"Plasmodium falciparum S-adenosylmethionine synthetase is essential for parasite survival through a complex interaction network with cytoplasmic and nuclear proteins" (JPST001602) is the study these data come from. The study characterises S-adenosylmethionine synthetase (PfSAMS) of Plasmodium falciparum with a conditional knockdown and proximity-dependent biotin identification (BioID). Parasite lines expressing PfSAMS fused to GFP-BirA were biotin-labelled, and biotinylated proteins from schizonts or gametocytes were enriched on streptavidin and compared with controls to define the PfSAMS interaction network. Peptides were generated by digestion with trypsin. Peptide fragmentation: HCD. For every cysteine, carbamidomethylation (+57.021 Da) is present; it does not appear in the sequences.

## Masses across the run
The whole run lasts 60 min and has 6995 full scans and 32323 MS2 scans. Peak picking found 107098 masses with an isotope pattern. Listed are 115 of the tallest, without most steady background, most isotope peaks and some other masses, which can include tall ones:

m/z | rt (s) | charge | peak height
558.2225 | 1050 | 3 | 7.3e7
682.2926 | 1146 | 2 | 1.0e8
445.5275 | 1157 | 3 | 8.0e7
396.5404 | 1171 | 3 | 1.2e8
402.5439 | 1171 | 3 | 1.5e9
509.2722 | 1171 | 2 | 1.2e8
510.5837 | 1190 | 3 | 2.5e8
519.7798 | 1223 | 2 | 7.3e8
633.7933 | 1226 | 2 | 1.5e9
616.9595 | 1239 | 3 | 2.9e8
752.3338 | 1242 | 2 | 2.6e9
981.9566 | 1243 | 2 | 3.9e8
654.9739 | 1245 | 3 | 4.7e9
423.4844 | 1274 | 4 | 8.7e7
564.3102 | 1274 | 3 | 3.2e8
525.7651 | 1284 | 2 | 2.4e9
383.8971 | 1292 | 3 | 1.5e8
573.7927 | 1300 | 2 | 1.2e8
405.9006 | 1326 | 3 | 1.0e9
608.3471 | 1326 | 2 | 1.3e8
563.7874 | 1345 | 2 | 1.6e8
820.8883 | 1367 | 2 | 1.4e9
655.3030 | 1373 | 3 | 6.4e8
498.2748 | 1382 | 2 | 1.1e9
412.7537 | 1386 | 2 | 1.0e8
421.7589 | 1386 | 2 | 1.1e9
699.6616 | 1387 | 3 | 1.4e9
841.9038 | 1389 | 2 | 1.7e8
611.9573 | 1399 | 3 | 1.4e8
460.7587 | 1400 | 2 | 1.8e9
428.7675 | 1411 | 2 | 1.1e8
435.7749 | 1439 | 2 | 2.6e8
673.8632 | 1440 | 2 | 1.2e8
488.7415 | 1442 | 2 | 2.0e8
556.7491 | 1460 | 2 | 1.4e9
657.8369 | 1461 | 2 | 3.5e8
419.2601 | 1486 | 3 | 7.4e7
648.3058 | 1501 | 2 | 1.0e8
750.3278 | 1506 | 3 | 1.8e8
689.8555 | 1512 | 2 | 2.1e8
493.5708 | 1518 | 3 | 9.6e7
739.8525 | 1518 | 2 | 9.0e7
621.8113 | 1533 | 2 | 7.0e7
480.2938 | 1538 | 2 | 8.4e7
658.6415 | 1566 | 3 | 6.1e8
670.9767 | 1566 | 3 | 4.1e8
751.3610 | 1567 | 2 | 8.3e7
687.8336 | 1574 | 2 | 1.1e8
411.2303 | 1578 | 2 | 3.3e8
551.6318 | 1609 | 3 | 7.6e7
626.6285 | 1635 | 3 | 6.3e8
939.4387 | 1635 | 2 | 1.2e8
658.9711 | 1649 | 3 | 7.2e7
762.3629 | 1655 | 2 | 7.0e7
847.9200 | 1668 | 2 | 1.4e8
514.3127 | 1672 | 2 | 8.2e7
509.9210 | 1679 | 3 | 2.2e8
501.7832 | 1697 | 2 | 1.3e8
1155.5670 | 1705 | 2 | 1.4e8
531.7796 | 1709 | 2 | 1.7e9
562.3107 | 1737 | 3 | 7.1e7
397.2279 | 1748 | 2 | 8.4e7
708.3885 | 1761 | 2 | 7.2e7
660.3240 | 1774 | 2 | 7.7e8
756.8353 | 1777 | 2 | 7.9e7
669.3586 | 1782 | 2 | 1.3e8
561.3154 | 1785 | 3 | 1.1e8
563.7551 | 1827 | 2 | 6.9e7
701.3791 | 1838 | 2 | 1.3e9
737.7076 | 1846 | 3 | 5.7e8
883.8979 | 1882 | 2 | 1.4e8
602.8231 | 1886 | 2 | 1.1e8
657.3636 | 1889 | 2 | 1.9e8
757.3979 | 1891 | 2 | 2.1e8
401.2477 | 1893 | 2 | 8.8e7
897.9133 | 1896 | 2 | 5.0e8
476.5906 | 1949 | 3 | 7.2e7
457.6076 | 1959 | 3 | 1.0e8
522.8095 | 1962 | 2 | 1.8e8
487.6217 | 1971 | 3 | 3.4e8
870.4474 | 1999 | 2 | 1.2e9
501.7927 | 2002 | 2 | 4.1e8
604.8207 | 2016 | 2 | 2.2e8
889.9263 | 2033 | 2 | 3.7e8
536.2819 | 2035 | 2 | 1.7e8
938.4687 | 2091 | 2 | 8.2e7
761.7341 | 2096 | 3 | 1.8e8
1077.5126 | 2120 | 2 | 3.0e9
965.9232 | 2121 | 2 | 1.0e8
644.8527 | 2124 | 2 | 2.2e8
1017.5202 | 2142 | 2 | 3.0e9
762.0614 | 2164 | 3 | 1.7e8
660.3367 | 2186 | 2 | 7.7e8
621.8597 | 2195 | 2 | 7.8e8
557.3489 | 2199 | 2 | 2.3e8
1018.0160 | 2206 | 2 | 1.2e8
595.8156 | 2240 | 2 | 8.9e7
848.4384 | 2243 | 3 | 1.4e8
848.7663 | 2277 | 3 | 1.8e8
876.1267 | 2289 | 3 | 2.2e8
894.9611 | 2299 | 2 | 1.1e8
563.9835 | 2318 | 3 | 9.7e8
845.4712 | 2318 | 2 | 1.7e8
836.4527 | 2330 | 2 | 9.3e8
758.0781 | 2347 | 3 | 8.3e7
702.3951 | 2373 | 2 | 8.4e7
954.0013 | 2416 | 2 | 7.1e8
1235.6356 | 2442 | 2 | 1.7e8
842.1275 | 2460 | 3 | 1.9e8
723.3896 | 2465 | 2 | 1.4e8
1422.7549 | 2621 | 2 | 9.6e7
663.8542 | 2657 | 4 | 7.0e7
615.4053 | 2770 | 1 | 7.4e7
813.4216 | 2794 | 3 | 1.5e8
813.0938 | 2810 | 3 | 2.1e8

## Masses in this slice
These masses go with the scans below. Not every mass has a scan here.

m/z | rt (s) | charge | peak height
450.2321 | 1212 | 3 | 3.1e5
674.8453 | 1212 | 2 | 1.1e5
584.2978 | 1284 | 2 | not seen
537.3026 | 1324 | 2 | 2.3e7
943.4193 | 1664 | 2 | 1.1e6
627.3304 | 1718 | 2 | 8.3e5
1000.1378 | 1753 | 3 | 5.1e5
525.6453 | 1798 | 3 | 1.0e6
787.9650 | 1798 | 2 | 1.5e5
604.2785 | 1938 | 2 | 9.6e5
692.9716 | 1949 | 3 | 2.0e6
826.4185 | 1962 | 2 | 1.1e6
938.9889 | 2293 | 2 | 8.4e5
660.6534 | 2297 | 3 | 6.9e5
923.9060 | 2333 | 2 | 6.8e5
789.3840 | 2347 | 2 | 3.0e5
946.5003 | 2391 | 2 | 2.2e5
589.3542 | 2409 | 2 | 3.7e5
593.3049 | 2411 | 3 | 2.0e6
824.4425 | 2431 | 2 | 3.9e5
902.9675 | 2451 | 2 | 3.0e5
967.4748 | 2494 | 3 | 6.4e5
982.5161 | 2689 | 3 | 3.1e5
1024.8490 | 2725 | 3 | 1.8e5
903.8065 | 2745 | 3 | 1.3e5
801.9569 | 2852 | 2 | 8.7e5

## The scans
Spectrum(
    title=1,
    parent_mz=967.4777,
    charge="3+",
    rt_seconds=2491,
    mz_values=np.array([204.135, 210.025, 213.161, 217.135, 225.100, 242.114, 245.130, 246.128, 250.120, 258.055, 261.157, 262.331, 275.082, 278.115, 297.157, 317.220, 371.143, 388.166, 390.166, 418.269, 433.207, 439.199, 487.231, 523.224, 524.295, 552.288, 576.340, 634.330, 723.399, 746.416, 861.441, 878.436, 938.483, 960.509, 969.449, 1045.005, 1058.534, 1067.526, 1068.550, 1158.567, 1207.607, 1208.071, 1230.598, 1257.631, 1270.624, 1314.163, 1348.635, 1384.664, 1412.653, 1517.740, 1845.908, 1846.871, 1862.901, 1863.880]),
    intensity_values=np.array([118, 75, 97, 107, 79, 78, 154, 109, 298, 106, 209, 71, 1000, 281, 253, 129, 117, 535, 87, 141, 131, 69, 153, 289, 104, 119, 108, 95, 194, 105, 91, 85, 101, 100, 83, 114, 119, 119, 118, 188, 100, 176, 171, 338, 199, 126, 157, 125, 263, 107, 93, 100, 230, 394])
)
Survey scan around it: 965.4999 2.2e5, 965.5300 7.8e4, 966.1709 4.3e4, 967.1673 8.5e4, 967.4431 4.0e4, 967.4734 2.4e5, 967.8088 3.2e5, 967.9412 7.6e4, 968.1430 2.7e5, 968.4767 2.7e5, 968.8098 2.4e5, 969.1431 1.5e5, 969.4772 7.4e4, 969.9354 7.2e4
Rank 1: NCIVVIDSHPFTTWYENTFGTTLGK
Est. probability: 0.90
Identified fragments:
ion	m/z
y2	204.135
b2-NH3	258.055
b2	275.082
y3	317.220
b3-NH3	371.143
b3	388.166
y4	418.269
b4	487.231
y6	576.340
y7	723.399
y9	938.483
y10	1067.526
y21^2+	1207.607
y11	1230.598
y24-H2O^2+	1384.664
y13	1517.740
y16	1862.901

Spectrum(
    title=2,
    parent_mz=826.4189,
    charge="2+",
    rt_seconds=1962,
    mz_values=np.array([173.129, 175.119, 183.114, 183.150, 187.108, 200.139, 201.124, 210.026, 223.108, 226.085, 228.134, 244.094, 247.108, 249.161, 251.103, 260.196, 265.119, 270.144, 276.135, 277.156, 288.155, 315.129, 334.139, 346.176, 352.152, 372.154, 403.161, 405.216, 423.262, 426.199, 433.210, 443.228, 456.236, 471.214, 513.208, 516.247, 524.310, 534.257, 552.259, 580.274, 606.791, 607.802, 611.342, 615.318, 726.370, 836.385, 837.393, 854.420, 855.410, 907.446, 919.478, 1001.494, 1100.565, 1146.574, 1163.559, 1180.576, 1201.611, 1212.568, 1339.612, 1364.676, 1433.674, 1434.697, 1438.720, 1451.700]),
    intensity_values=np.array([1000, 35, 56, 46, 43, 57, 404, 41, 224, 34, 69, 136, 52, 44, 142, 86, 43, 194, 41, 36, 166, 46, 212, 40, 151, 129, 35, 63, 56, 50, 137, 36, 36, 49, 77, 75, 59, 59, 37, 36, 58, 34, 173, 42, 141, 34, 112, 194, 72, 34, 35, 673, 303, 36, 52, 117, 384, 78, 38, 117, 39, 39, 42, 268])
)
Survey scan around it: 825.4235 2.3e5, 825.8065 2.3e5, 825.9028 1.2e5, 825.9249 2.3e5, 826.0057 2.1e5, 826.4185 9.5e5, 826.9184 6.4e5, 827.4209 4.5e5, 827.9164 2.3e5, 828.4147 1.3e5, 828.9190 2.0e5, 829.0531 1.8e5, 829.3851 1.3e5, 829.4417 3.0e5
Rank 1: SISYTVFQDSTYIK
Est. probability: 0.99
Identified fragments:
ion	m/z
a2	173.129
b2-H2O	183.114
b2	201.124
SY-CO internal	223.108
QD internal	244.094
YT-H2O internal	247.108
YI-CO internal	249.161
SY internal	251.103
y2	260.196
YT internal	265.119
b3-H2O	270.144
FQ internal	276.135
YI internal	277.156
b3	288.155
SYT-H2O internal	334.139
SYT internal	352.152
y3	423.262
b4-H2O	433.210
y4	524.310
b5-H2O	534.257
b5	552.259
y5	611.342
y6	726.370
y7-NH3	837.393
y7	854.420
y8	1001.494
y9	1100.565
y10	1201.611
y11	1364.676
y12-H2O	1433.674
y12-NH3	1434.697
y12	1451.700

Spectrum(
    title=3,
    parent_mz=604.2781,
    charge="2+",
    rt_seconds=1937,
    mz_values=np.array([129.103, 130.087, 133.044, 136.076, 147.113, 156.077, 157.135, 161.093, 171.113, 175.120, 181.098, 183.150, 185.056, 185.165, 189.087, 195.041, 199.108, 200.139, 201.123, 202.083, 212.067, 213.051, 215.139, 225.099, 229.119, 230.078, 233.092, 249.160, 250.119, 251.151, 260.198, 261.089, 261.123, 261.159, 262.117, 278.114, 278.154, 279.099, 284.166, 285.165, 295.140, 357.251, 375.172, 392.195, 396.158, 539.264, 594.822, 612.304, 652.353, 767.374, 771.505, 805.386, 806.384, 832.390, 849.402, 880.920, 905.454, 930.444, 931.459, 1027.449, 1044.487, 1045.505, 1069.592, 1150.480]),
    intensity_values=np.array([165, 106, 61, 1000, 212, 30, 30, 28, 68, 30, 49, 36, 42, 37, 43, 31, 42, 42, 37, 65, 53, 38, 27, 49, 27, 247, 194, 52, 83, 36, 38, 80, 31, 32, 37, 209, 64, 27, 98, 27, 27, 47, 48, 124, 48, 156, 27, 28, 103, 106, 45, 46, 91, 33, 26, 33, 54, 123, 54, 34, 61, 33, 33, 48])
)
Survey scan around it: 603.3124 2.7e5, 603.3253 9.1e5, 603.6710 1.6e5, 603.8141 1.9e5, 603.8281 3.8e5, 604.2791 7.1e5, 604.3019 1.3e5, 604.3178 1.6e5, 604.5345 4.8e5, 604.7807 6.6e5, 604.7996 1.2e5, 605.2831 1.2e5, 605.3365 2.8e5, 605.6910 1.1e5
Rank 1: YNYDIFNMK
Est. probability: 0.99
Identified fragments:
ion	m/z
y1-H2O	129.103
y1-NH3	130.087
Imm-Y	136.076
y1	147.113
DI-CO internal	201.123
DI internal	229.119
a2	250.119
b2-NH3	261.089
y2-NH3	261.123
IF internal	261.159
FN internal	262.117
b2	278.114
y2	278.154
YD internal	279.099
y3-NH3	375.172
y3	392.195
y4	539.264
y5	652.353
y6	767.374
y7	930.444
y8-NH3	1027.449
y8	1044.487

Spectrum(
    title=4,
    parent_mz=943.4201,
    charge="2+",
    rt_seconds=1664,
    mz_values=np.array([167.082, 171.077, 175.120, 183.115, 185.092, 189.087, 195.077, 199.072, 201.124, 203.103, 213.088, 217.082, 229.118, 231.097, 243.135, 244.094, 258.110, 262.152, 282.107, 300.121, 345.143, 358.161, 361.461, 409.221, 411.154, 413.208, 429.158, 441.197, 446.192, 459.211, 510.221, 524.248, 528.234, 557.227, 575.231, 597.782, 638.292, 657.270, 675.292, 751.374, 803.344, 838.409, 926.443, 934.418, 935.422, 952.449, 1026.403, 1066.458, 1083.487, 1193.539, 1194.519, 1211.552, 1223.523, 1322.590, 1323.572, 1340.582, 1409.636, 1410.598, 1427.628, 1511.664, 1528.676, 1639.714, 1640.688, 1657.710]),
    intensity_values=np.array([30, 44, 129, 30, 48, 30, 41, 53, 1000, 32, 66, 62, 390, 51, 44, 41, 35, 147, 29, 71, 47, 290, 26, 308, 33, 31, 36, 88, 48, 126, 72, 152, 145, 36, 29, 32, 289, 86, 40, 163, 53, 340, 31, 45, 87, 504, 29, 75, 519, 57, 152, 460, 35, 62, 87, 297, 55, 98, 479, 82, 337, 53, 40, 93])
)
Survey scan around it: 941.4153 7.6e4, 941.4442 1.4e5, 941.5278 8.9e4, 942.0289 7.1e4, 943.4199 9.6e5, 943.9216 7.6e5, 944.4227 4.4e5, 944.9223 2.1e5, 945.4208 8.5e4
Rank 1: DIETSEQMNSLNDFSR
Est. probability: 0.99
Identified fragments:
ion	m/z
TS-H2O internal	171.077
y1	175.120
TS internal	189.087
SE-H2O internal	199.072
a2	201.124
ET-CO internal	203.103
ET-H2O internal	213.088
SE internal	217.082
b2	229.118
ET internal	231.097
IE internal	243.135
EQ internal	258.110
y2	262.152
SEQ internal	345.143
b3	358.161
y3	409.221
b4-H2O	441.197
TSEQ internal	446.192
b4	459.211
y4	524.248
b5-H2O	528.234
y5	638.292
b6-H2O	657.270
b6	675.292
y6	751.374
b7	803.344
y7	838.409
precursor-H2O^2+	934.418
y8-NH3	935.422
y8	952.449
y9-NH3	1066.458
y9	1083.487
y10-H2O	1193.539
y10-NH3	1194.519
y10	1211.552
y11-H2O	1322.590
y11-NH3	1323.572
y11	1340.582
y12-NH3	1410.598
y12	1427.628
y13	1528.676
y14-H2O	1639.714
y14-NH3	1640.688
y14	1657.710

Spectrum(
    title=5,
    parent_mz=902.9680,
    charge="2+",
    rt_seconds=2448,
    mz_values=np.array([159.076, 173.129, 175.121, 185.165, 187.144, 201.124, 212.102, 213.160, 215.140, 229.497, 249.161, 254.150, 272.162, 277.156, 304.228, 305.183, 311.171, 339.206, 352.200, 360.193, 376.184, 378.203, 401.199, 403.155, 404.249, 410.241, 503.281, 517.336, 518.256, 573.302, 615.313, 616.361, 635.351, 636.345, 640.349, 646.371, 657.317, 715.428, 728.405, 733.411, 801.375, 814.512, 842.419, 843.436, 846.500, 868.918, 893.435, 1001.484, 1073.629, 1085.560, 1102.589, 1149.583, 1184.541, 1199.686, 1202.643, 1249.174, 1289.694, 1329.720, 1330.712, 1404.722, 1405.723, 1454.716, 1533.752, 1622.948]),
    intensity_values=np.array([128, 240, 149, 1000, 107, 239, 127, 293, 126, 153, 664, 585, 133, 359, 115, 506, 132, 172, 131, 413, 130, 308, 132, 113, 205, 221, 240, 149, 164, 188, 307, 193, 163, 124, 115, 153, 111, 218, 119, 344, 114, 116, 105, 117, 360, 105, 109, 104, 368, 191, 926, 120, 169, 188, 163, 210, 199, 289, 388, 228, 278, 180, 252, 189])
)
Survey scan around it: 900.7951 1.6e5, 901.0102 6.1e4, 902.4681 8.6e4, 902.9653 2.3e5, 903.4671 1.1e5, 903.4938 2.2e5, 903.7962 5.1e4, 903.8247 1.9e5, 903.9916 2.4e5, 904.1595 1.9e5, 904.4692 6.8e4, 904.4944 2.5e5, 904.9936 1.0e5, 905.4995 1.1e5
Rank 1: ASIEDSENLLSELVSAK
Est. probability: 0.99
Identified fragments:
ion	m/z
b2	159.076
y2-NH3	201.124
b3-H2O	254.150
b3	272.162
y3	305.183
b4	401.199
y4	404.249
y5	517.336
y12-H2O^2+	636.345
y6	646.371
y7	733.411
y8	846.500
y10	1073.629
y11	1202.643
y12	1289.694
y13	1404.722
y13 iso1	1405.723
y14	1533.752

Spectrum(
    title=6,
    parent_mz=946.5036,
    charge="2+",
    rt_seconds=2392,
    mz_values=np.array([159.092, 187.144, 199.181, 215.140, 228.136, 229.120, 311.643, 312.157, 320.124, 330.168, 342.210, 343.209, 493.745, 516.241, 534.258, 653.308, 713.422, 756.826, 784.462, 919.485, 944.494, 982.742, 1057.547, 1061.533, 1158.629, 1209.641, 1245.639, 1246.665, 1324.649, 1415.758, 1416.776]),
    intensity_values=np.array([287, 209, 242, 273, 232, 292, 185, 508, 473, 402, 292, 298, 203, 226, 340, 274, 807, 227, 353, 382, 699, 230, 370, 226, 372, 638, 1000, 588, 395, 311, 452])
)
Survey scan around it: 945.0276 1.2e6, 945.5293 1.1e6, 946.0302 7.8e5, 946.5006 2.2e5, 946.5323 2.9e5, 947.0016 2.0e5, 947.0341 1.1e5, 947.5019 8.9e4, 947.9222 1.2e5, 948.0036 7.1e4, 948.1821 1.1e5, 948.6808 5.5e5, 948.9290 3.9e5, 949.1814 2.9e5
Rank 1: LTDFGLSTLCAPNELLK
Est. probability: 0.90
Identified fragments:
ion	m/z
a2	187.144
b2	215.140
b3-H2O	312.157
DFG internal	320.124
b3	330.168
b5-H2O	516.241
b5	534.258
y6	713.422
y7	784.462
y8	944.494
y10	1158.629
y11	1245.639
y13	1415.758

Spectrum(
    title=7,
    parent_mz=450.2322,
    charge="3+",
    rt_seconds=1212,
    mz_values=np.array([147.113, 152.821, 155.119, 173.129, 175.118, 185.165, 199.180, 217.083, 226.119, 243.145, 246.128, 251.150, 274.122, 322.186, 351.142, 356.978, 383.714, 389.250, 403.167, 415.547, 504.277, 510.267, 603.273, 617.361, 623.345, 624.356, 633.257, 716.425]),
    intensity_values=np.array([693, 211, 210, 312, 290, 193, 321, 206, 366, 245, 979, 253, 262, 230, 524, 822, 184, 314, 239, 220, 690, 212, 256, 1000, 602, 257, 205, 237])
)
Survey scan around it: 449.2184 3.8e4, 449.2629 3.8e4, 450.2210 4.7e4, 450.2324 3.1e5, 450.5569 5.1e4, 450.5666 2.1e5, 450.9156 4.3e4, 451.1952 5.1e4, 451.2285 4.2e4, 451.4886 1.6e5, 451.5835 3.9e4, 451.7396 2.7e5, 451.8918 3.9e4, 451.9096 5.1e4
Rank 1: CIEETVLDNKK
Est. probability: 0.99
Identified fragments:
ion	m/z
y1	147.113
NK internal	243.145
a2	246.128
b2	274.122
y3	389.250
b3	403.167
y4	504.277
y5	617.361
b5	633.257
y6	716.425

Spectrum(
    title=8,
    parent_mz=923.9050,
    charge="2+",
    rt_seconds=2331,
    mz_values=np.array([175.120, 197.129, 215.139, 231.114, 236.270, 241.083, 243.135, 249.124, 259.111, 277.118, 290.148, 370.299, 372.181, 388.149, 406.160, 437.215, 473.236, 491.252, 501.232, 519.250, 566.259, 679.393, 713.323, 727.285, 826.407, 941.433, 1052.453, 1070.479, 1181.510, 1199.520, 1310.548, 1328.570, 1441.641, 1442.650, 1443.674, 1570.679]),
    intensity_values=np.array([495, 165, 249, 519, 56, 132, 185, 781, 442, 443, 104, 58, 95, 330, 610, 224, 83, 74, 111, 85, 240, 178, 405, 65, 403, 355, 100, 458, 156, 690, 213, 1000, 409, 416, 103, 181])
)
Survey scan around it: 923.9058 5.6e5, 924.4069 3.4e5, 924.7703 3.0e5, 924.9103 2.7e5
Rank 1: EFEIEEEDIFEFDR
Est. probability: 0.99
Identified fragments:
ion	m/z
y1	175.120
EI-CO internal	215.139
EI internal	243.135
a2	249.124
b2-H2O	259.111
b2	277.118
y2	290.148
b3-H2O	388.149
b3	406.160
y3	437.215
a4	491.252
b4-H2O	501.232
b4	519.250
y4	566.259
y5	713.323
y6	826.407
y7	941.433
y8-H2O	1052.453
y8	1070.479
y9-H2O	1181.510
y9	1199.520
y10-H2O	1310.548
y10	1328.570
y11	1441.641
y11 iso1	1442.650
y12	1570.679

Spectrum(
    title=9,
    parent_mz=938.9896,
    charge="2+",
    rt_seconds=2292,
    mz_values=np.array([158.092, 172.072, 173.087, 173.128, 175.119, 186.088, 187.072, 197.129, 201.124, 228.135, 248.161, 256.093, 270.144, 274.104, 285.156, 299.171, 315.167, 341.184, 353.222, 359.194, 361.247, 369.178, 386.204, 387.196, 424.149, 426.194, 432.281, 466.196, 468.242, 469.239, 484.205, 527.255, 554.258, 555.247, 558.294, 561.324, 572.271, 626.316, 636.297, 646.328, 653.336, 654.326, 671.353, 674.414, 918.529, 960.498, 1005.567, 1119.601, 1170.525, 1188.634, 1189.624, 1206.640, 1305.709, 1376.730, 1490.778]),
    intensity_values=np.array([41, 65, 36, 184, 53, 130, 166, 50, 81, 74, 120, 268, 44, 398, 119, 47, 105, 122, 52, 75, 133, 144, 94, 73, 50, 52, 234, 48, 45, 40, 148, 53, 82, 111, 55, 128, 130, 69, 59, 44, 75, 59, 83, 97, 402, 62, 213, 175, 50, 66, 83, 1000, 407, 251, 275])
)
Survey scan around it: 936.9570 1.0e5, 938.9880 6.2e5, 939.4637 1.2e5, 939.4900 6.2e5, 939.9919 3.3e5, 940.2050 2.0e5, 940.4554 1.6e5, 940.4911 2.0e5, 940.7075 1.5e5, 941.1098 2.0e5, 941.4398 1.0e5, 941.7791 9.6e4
Rank 1: GESINAVSNSPFLEALTK
Est. probability: 0.99
Identified fragments:
ion	m/z
NA-CO internal	158.092
SI-CO internal	173.128
NA internal	186.088
b2	187.072
SI internal	201.124
IN internal	228.135
y2	248.161
b3-H2O	256.093
b3	274.104
NAV internal	285.156
INA internal	299.171
SIN internal	315.167
y3	361.247
b4-H2O	369.178
SINA internal	386.204
y4	432.281
b5-NH3	484.205
b6-H2O	554.258
b6-NH3	555.247
PFLEA internal	558.294
y5	561.324
b6	572.271
b7-H2O	653.336
y6	674.414
y8	918.529
y9	1005.567
y10	1119.601
y11-H2O	1188.634
y11-NH3	1189.624
y11	1206.640
y12	1305.709
y13	1376.730
y14	1490.778

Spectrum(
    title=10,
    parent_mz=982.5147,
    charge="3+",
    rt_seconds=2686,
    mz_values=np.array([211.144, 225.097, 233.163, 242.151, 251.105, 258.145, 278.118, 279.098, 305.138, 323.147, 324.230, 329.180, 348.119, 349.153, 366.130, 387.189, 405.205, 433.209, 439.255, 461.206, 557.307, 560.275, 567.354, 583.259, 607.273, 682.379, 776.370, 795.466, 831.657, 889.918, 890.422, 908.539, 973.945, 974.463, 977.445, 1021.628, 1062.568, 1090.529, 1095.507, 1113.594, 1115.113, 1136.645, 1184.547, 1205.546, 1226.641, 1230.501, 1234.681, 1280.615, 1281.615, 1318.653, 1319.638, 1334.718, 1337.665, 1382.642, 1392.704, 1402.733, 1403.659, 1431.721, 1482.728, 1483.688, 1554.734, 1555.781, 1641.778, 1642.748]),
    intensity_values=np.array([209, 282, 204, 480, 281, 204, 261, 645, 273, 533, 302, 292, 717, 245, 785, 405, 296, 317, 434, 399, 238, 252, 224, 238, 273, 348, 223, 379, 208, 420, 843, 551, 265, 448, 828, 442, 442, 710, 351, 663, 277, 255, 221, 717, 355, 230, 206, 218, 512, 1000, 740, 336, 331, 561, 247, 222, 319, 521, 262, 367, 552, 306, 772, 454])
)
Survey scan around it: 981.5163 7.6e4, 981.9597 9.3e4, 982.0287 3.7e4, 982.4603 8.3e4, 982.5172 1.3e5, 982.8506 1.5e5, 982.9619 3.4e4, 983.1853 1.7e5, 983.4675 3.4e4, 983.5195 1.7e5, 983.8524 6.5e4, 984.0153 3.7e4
Rank 1: YDSIQLPIIDKDIIIDLSNEELEEK
Est. probability: 0.99
Identified fragments:
ion	m/z
a2	251.105
y2-H2O	258.145
b2	279.098
LPI internal	324.230
SIQ internal	329.180
b3-H2O	348.119
b3	366.130
y3-H2O	387.189
PIID internal	439.255
b4-H2O	461.206
PIIDK internal	567.354
b5	607.273
PIIDKD internal	682.379
y6	776.370
y7	890.422
y8	977.445
y9	1090.529
y19^2+	1113.594
y10	1205.546
y11	1318.653
y12	1431.721

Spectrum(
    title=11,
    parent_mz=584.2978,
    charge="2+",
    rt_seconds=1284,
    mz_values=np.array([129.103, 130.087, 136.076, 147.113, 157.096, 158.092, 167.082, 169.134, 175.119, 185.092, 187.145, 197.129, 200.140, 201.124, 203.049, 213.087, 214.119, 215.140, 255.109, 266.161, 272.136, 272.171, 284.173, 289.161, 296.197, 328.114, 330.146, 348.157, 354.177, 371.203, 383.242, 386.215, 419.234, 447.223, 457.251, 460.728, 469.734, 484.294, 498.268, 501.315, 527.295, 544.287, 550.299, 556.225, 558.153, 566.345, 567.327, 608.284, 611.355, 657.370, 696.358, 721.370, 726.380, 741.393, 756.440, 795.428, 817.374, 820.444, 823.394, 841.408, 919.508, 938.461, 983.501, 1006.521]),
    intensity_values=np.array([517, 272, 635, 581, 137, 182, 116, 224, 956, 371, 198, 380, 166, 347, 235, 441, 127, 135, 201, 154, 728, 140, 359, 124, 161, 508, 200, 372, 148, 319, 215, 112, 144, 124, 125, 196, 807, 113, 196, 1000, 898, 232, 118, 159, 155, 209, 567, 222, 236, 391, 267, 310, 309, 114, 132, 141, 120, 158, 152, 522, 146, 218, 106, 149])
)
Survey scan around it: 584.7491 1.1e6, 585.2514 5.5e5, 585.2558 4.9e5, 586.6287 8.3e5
Rank 1: PSYVLSGAAM[Oxidation]R
Est. probability: 0.99
Identified fragments:
ion	m/z
Imm-Y	136.076
a2	157.096
y1-NH3	158.092
b2-H2O	167.082
y1	175.119
b2	185.092
b3-H2O	330.146
b3	348.157
a4	419.234
b4	447.223
y5-CH4SO	457.251
y6-CH4SO	544.287
y6	608.284
y7-CH4SO	657.370
y7	721.370
y8-CH4SO	756.440
y8	820.444
y9-CH4SO	919.508
y9	983.501

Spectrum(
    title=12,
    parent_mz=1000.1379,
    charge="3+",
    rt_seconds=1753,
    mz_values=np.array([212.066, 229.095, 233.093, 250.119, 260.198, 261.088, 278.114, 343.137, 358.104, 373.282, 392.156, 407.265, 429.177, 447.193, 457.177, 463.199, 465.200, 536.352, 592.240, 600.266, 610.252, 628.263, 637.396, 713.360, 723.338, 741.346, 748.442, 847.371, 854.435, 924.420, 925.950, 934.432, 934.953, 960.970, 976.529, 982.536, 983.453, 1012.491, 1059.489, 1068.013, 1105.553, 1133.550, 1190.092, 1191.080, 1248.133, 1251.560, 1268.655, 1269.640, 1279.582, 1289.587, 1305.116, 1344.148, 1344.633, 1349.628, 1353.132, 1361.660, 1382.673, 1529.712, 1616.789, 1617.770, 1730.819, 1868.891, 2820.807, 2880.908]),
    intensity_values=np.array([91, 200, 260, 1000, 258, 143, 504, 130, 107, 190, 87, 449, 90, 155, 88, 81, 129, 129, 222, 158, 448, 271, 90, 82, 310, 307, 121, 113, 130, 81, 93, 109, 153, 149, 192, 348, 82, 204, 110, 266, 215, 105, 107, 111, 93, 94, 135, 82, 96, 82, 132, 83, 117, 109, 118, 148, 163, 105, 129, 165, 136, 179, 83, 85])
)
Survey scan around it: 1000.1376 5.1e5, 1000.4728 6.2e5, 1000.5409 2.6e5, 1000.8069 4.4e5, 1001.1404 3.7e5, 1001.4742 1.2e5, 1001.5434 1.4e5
Rank 1: NYNNNNIQGVHNSFNYENNNNIFIK
Est. probability: 0.99
Identified fragments:
ion	m/z
a2	250.119
y2	260.198
b2-NH3	261.088
b2	278.114
NNN internal	343.137
b3	392.156
y3	407.265
NNNN internal	457.177
y6	748.442
b7	847.371
y15^2+	934.432
y8	976.529
y17^2+	1012.491
y18-NH3^2+	1068.013
y9	1105.553
y20^2+	1190.092
b11-NH3	1251.560
y11	1382.673
y12	1529.712
y13	1616.789
y14	1730.819

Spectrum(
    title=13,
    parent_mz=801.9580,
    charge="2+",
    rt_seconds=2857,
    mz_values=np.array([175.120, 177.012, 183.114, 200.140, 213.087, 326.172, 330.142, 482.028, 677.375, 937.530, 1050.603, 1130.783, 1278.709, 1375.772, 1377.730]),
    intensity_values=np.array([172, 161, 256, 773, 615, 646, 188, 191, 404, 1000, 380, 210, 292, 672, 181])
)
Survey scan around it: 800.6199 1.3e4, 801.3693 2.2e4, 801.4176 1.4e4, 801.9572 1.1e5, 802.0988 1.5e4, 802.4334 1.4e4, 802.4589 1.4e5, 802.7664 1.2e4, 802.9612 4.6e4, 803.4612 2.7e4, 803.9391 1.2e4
Rank 1: NLPDIIFIQFLNR
Est. probability: 0.99
Identified fragments:
ion	m/z
y1	175.120
a2	200.140
PD internal	213.087
LPD internal	326.172
y5	677.375
y7	937.530
y8	1050.603
y10	1278.709
y11	1375.772

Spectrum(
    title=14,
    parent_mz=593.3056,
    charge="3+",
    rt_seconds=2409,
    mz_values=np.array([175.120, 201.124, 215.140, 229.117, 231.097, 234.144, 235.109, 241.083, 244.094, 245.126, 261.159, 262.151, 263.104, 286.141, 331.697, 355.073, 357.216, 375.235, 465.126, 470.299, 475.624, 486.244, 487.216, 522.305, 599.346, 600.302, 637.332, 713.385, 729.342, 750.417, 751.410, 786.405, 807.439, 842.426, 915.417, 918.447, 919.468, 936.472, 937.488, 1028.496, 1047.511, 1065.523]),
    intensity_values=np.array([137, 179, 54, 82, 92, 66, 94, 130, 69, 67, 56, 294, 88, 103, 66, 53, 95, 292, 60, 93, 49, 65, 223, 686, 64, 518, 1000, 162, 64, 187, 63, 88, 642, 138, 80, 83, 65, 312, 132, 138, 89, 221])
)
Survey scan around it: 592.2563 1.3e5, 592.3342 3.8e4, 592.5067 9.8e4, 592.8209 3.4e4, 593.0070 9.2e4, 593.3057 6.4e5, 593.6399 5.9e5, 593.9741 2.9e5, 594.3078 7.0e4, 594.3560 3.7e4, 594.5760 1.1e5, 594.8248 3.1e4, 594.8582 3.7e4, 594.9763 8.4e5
Rank 1: NEKDIIEEGLDFLSR
Est. probability: 0.99
Identified fragments:
ion	m/z
y1	175.120
LS internal	201.124
DI internal	229.117
b4-H2O^2+	235.109
b2	244.094
y2-NH3	245.126
FL internal	261.159
y2	262.151
DF internal	263.104
GLD internal	286.141
KDI internal	357.216
y3	375.235
KDII internal	470.299
b8^2+	486.244
b4	487.216
y4	522.305
b5	600.302
y5	637.332
b6	713.385
y6	750.417
y7	807.439
b7	842.426
b9	1028.496
y9-H2O	1047.511
y9	1065.523

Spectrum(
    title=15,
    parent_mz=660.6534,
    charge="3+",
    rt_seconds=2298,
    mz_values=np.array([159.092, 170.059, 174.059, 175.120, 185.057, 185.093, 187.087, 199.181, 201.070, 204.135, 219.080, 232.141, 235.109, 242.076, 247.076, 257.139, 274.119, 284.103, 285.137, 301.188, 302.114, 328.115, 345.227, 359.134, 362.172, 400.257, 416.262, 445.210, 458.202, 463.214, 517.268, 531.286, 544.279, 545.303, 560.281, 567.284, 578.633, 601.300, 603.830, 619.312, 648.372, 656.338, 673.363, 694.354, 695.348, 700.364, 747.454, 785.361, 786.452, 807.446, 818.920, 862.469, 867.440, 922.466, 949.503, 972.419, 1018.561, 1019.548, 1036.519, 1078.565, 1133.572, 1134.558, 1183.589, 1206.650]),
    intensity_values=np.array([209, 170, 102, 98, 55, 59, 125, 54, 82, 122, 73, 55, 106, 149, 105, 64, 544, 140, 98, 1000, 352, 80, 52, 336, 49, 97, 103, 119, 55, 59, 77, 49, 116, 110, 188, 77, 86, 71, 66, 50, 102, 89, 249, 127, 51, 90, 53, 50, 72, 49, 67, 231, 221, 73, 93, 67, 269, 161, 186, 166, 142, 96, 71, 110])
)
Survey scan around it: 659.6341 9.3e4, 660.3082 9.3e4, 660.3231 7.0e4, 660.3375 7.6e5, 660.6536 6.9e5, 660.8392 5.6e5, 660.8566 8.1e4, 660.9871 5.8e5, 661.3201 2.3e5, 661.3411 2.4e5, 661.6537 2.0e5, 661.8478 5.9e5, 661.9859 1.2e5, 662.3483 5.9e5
Rank 1: MDPDDTVKEYIQEAIGR
Est. probability: 0.99
Identified fragments:
ion	m/z
y1	175.120
a2	219.080
y2	232.141
b2	247.076
DPD internal	328.115
y3	345.227
y4	416.262
y5	545.303
y15^3+	578.633
y10^2+	603.830
y6-NH3	656.338
y6	673.363
y7	786.452
y14^2+	818.920
y15^2+	867.440
y8	949.503
y9	1078.565
y10	1206.650
Likely co-fragmented peptide: DWGVDVFTVPGK (2+, m/z 660.34): y2 204.135, y3 301.188, b2 302.114, b3 359.134, y4 400.257, b4 458.202, y6 648.372, y8 862.469, y10 1018.561

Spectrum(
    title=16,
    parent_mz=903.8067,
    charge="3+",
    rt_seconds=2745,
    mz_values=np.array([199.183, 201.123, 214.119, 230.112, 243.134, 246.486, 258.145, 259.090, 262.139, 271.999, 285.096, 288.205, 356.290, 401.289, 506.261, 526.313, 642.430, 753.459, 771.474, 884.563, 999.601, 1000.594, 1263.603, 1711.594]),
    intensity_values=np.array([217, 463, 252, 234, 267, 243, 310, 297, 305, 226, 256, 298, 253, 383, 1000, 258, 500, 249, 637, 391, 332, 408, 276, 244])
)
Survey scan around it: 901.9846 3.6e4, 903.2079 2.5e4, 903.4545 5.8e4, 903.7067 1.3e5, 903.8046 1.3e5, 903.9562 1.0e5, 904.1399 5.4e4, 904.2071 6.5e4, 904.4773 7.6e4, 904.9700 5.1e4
Rank 1: no reliable match

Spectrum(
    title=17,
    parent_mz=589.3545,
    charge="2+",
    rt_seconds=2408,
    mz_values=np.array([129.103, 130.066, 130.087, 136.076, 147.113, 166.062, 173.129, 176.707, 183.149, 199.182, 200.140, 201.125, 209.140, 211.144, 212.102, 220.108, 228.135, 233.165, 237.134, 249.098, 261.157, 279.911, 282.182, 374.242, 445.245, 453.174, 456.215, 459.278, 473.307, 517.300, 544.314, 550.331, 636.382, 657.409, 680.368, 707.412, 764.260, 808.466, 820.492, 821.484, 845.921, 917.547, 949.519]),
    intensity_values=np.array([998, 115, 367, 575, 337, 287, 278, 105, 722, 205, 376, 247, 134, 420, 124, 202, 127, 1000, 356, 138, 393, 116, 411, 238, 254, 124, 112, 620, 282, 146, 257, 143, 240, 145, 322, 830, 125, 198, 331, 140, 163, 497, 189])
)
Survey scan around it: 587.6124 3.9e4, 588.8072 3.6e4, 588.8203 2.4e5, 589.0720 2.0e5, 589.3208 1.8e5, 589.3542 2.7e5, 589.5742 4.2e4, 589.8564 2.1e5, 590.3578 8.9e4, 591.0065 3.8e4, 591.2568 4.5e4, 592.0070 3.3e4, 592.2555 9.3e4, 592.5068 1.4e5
Rank 1: FLPLAYVLNK
Est. probability: 0.99
Identified fragments:
ion	m/z
y1-H2O	129.103
y1-NH3	130.087
Imm-Y	136.076
y1	147.113
LP-CO internal	183.149
LN-CO internal	200.140
LP internal	211.144
LN internal	228.135
a2	233.165
b2	261.157
PLA internal	282.182
y3	374.242
PLAY internal	445.245
y8^2+	459.278
y4	473.307
PLAYV internal	544.314
y5	636.382
y6	707.412
y7	820.492
b8	917.547

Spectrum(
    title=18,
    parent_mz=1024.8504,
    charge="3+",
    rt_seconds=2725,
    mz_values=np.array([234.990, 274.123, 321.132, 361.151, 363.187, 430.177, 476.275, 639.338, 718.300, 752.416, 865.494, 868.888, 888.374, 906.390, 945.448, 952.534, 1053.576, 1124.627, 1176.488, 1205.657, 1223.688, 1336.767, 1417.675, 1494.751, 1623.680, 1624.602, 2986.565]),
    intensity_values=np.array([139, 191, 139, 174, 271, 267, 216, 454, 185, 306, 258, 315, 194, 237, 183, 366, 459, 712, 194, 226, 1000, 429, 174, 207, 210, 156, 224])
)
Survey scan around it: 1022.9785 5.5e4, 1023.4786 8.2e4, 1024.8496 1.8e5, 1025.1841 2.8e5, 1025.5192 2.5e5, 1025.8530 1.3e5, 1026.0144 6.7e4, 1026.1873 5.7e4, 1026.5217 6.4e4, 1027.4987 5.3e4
Rank 1: ICSSIDETLGDGSSSNLIVATSLIYLSEK
Est. probability: 0.99
Identified fragments:
ion	m/z
b2	274.123
b3	361.151
y3	363.187
b4-H2O	430.177
y4	476.275
y5	639.338
y6	752.416
y7	865.494
b8-H2O	888.374
b8	906.390
y8	952.534
y9	1053.576
y10	1124.627
y11-H2O	1205.657
y11	1223.688
y12	1336.767
b16	1623.680

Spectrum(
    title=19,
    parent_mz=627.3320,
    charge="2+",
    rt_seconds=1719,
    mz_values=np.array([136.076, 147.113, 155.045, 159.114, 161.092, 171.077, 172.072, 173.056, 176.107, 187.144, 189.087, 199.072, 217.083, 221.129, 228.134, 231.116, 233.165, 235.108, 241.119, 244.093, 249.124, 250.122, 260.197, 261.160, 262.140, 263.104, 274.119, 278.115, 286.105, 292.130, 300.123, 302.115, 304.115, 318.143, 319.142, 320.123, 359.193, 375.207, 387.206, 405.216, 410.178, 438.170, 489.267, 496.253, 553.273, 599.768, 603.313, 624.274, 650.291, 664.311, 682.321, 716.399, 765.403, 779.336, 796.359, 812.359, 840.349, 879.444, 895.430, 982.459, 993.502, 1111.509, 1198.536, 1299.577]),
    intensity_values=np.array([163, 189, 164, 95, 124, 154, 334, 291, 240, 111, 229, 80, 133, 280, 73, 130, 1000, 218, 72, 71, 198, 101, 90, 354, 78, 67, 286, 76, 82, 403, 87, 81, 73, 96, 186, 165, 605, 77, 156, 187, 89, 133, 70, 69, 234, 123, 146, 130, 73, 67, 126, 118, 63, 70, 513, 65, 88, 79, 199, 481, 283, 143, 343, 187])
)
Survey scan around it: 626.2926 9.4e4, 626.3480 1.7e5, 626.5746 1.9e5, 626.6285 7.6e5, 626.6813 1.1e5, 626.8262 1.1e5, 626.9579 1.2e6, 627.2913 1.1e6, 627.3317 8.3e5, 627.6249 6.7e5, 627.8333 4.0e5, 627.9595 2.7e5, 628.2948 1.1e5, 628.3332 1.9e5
Rank 1: FINYINNDLK
Est. probability: 0.99
Identified fragments:
ion	m/z
Imm-Y	136.076
y1	147.113
a2	233.165
y2	260.197
b2	261.160
b3	375.207
y4	489.267
y5	603.313
y6	716.399
b6	765.403
b7	879.444
y8	993.502
Likely co-fragmented peptide: GNFLFTSESVNEGHPDK (3+, m/z 626.63): b2 172.072, y2 262.140, b3 319.142, y3 359.193, y4 496.253, y5 553.273, y6 682.321, y7 796.359, y8 895.430, y9 982.459, y10 1111.509, y11 1198.536

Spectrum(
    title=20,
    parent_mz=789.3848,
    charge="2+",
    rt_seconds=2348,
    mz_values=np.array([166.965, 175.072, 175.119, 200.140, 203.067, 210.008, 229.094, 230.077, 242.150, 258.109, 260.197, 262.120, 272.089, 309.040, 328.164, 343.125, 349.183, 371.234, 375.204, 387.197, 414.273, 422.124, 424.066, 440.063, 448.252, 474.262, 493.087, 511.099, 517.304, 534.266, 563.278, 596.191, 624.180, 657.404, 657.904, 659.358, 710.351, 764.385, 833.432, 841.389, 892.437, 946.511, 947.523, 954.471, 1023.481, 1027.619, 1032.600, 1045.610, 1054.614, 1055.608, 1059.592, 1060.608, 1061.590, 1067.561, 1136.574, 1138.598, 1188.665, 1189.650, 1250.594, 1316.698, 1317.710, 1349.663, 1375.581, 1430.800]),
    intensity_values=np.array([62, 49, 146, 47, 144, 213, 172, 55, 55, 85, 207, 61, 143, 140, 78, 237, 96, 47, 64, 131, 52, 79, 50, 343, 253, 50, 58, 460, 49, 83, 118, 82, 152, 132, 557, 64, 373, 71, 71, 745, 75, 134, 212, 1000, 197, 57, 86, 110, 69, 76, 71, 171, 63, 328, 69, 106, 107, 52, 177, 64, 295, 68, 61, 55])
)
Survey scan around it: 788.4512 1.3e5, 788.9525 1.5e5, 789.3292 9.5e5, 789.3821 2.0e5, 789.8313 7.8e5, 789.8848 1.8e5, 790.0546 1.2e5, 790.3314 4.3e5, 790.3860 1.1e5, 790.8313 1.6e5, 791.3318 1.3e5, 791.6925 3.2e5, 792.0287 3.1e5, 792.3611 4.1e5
Rank 1: NNVNIMQMVFPDR
Est. probability: 0.90
Identified fragments:
ion	m/z
y1	175.119
b2	229.094
b3	328.164
y3	387.197
y4	534.266
y6	764.385
y7	892.437
y8	1023.481
y9	1136.574
y10	1250.594
y11	1349.663

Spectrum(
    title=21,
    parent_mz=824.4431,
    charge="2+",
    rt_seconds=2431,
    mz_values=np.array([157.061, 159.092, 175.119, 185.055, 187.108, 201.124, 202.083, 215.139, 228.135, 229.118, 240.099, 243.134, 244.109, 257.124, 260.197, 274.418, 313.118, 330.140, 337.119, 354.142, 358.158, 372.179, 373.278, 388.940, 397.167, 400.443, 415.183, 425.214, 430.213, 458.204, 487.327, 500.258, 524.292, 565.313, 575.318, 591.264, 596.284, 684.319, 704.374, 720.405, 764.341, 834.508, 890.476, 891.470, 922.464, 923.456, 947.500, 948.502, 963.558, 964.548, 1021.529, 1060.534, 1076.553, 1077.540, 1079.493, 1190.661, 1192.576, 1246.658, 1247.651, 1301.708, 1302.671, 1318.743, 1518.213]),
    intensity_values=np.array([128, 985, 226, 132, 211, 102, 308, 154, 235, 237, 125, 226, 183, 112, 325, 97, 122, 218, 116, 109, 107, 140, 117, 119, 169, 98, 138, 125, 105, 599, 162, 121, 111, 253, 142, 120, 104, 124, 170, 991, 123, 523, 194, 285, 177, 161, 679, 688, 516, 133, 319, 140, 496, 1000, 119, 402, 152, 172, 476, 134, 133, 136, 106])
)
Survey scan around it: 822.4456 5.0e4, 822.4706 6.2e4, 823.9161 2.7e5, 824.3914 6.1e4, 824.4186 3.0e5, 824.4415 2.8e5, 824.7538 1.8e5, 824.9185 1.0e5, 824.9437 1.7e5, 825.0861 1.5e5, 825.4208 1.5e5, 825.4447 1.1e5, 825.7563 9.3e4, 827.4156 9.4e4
Rank 1: SNQQNLESFLNIIK
Est. probability: 0.99
Identified fragments:
ion	m/z
b2-NH3	185.055
b2	202.083
y2	260.197
b3-NH3	313.118
b3	330.140
y3	373.278
b4	458.204
y4	487.327
y7	834.508
y8	963.558
y10	1190.661
y11-NH3	1301.708
y11	1318.743
Likely co-fragmented peptide: DLKDEYAQIDFIVSDPVVSYR (3+, m/z 824.75): y1 175.119, b2 229.118, y3 425.214, y6 720.405, y8 922.464, y9 1021.529

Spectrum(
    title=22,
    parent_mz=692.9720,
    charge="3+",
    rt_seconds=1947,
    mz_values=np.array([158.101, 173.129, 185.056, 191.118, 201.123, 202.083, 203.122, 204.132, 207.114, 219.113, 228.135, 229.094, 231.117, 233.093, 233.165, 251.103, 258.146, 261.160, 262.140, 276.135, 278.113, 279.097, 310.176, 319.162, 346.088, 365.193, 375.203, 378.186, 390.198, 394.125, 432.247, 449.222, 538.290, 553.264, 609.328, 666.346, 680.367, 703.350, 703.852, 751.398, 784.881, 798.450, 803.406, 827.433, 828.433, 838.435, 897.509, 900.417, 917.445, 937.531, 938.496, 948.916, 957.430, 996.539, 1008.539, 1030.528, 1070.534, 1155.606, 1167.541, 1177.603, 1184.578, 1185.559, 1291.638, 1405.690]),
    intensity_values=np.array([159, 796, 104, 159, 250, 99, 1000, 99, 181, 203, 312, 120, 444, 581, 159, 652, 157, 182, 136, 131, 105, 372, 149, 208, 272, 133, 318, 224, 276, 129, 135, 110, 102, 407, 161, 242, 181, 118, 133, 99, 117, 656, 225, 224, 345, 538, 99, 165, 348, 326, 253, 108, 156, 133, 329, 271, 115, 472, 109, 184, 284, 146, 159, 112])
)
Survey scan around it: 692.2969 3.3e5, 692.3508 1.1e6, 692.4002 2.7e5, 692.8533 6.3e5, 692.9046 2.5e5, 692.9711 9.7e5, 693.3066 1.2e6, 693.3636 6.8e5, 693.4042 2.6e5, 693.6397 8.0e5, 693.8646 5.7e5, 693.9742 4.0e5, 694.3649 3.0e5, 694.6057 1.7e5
Rank 1: YDDDYNNFLNHLYNEK
Est. probability: 0.99
Identified fragments:
ion	m/z
a2	251.103
y2-H2O	258.146
b2	279.097
DDD internal	346.088
LNH internal	365.193
NFL internal	375.203
y3	390.198
b3	394.125
y4	553.264
y5	666.346
y11^2+	703.350
y11^2+ iso1	703.852
y12^2+	784.881
y6	803.406
y7-NH3	900.417
y7	917.445
y15-NH3^2+	948.916
y15^2+	957.430
y8	1030.528
y9	1177.603
y10	1291.638
y11	1405.690

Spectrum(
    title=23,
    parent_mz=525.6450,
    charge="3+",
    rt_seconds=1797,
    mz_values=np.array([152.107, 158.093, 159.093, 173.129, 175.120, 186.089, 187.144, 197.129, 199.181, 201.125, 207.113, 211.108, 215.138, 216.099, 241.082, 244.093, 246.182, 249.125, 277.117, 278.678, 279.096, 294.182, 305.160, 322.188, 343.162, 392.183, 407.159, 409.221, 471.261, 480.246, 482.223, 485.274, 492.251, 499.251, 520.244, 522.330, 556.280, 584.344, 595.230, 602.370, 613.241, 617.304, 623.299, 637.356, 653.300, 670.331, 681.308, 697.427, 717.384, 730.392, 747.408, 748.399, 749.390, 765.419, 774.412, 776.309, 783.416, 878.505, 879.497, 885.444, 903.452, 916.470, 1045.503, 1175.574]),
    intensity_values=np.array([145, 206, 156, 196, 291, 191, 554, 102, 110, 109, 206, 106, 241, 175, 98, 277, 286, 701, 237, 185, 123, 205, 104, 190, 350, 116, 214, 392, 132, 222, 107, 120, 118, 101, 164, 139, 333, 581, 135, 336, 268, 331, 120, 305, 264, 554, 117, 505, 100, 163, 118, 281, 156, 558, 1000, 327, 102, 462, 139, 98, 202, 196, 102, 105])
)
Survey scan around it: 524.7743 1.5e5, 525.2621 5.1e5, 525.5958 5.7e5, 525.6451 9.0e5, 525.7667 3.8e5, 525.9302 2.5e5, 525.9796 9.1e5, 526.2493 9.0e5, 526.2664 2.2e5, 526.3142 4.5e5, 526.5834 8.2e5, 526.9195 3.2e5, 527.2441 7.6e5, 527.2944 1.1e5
Rank 1: IKNEVIIQDYIVK
Est. probability: 0.99
Identified fragments:
ion	m/z
y2	246.182
NEV internal	343.162
DYI internal	392.183
QDY internal	407.159
KNEV internal	471.261
b4	485.274
IQDY internal	520.244
y4	522.330
b5	584.344
y5	637.356
b6	697.427
y6-H2O	747.408
y6-NH3	748.399
y6	765.419
y7	878.505
Likely co-fragmented peptide: LTNAEEWIHGEFK (3+, m/z 525.26): b2 215.138, y2 294.182, y4 480.246, y5 617.304, y6 730.392, y7 916.470

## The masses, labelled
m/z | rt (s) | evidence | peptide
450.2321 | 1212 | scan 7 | CIEETVLDNKK
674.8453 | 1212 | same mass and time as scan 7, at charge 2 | CIEETVLDNKK
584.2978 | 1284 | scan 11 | PSYVLSGAAM[Oxidation]R
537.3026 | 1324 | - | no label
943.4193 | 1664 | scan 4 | DIETSEQMNSLNDFSR
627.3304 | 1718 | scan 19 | FINYINNDLK
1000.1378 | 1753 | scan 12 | NYNNNNIQGVHNSFNYENNNNIFIK
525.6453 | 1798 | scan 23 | IKNEVIIQDYIVK
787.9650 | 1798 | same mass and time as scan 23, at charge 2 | IKNEVIIQDYIVK
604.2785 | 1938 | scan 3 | YNYDIFNMK
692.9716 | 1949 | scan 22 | YDDDYNNFLNHLYNEK
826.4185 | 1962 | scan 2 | SISYTVFQDSTYIK
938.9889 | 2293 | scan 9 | GESINAVSNSPFLEALTK
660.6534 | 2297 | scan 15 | MDPDDTVKEYIQEAIGR
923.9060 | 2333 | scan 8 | EFEIEEEDIFEFDR
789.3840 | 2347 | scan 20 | NNVNIMQMVFPDR
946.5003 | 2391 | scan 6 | LTDFGLSTLCAPNELLK
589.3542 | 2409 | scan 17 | FLPLAYVLNK
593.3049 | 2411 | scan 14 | NEKDIIEEGLDFLSR
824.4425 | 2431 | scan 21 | SNQQNLESFLNIIK
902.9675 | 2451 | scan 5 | ASIEDSENLLSELVSAK
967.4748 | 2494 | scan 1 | NCIVVIDSHPFTTWYENTFGTTLGK
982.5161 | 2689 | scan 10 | YDSIQLPIIDKDIIIDLSNEELEEK
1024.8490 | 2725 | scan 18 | ICSSIDETLGDGSSSNLIVATSLIYLSEK
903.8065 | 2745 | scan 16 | no label
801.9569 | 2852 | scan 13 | NLPDIIFIQFLNR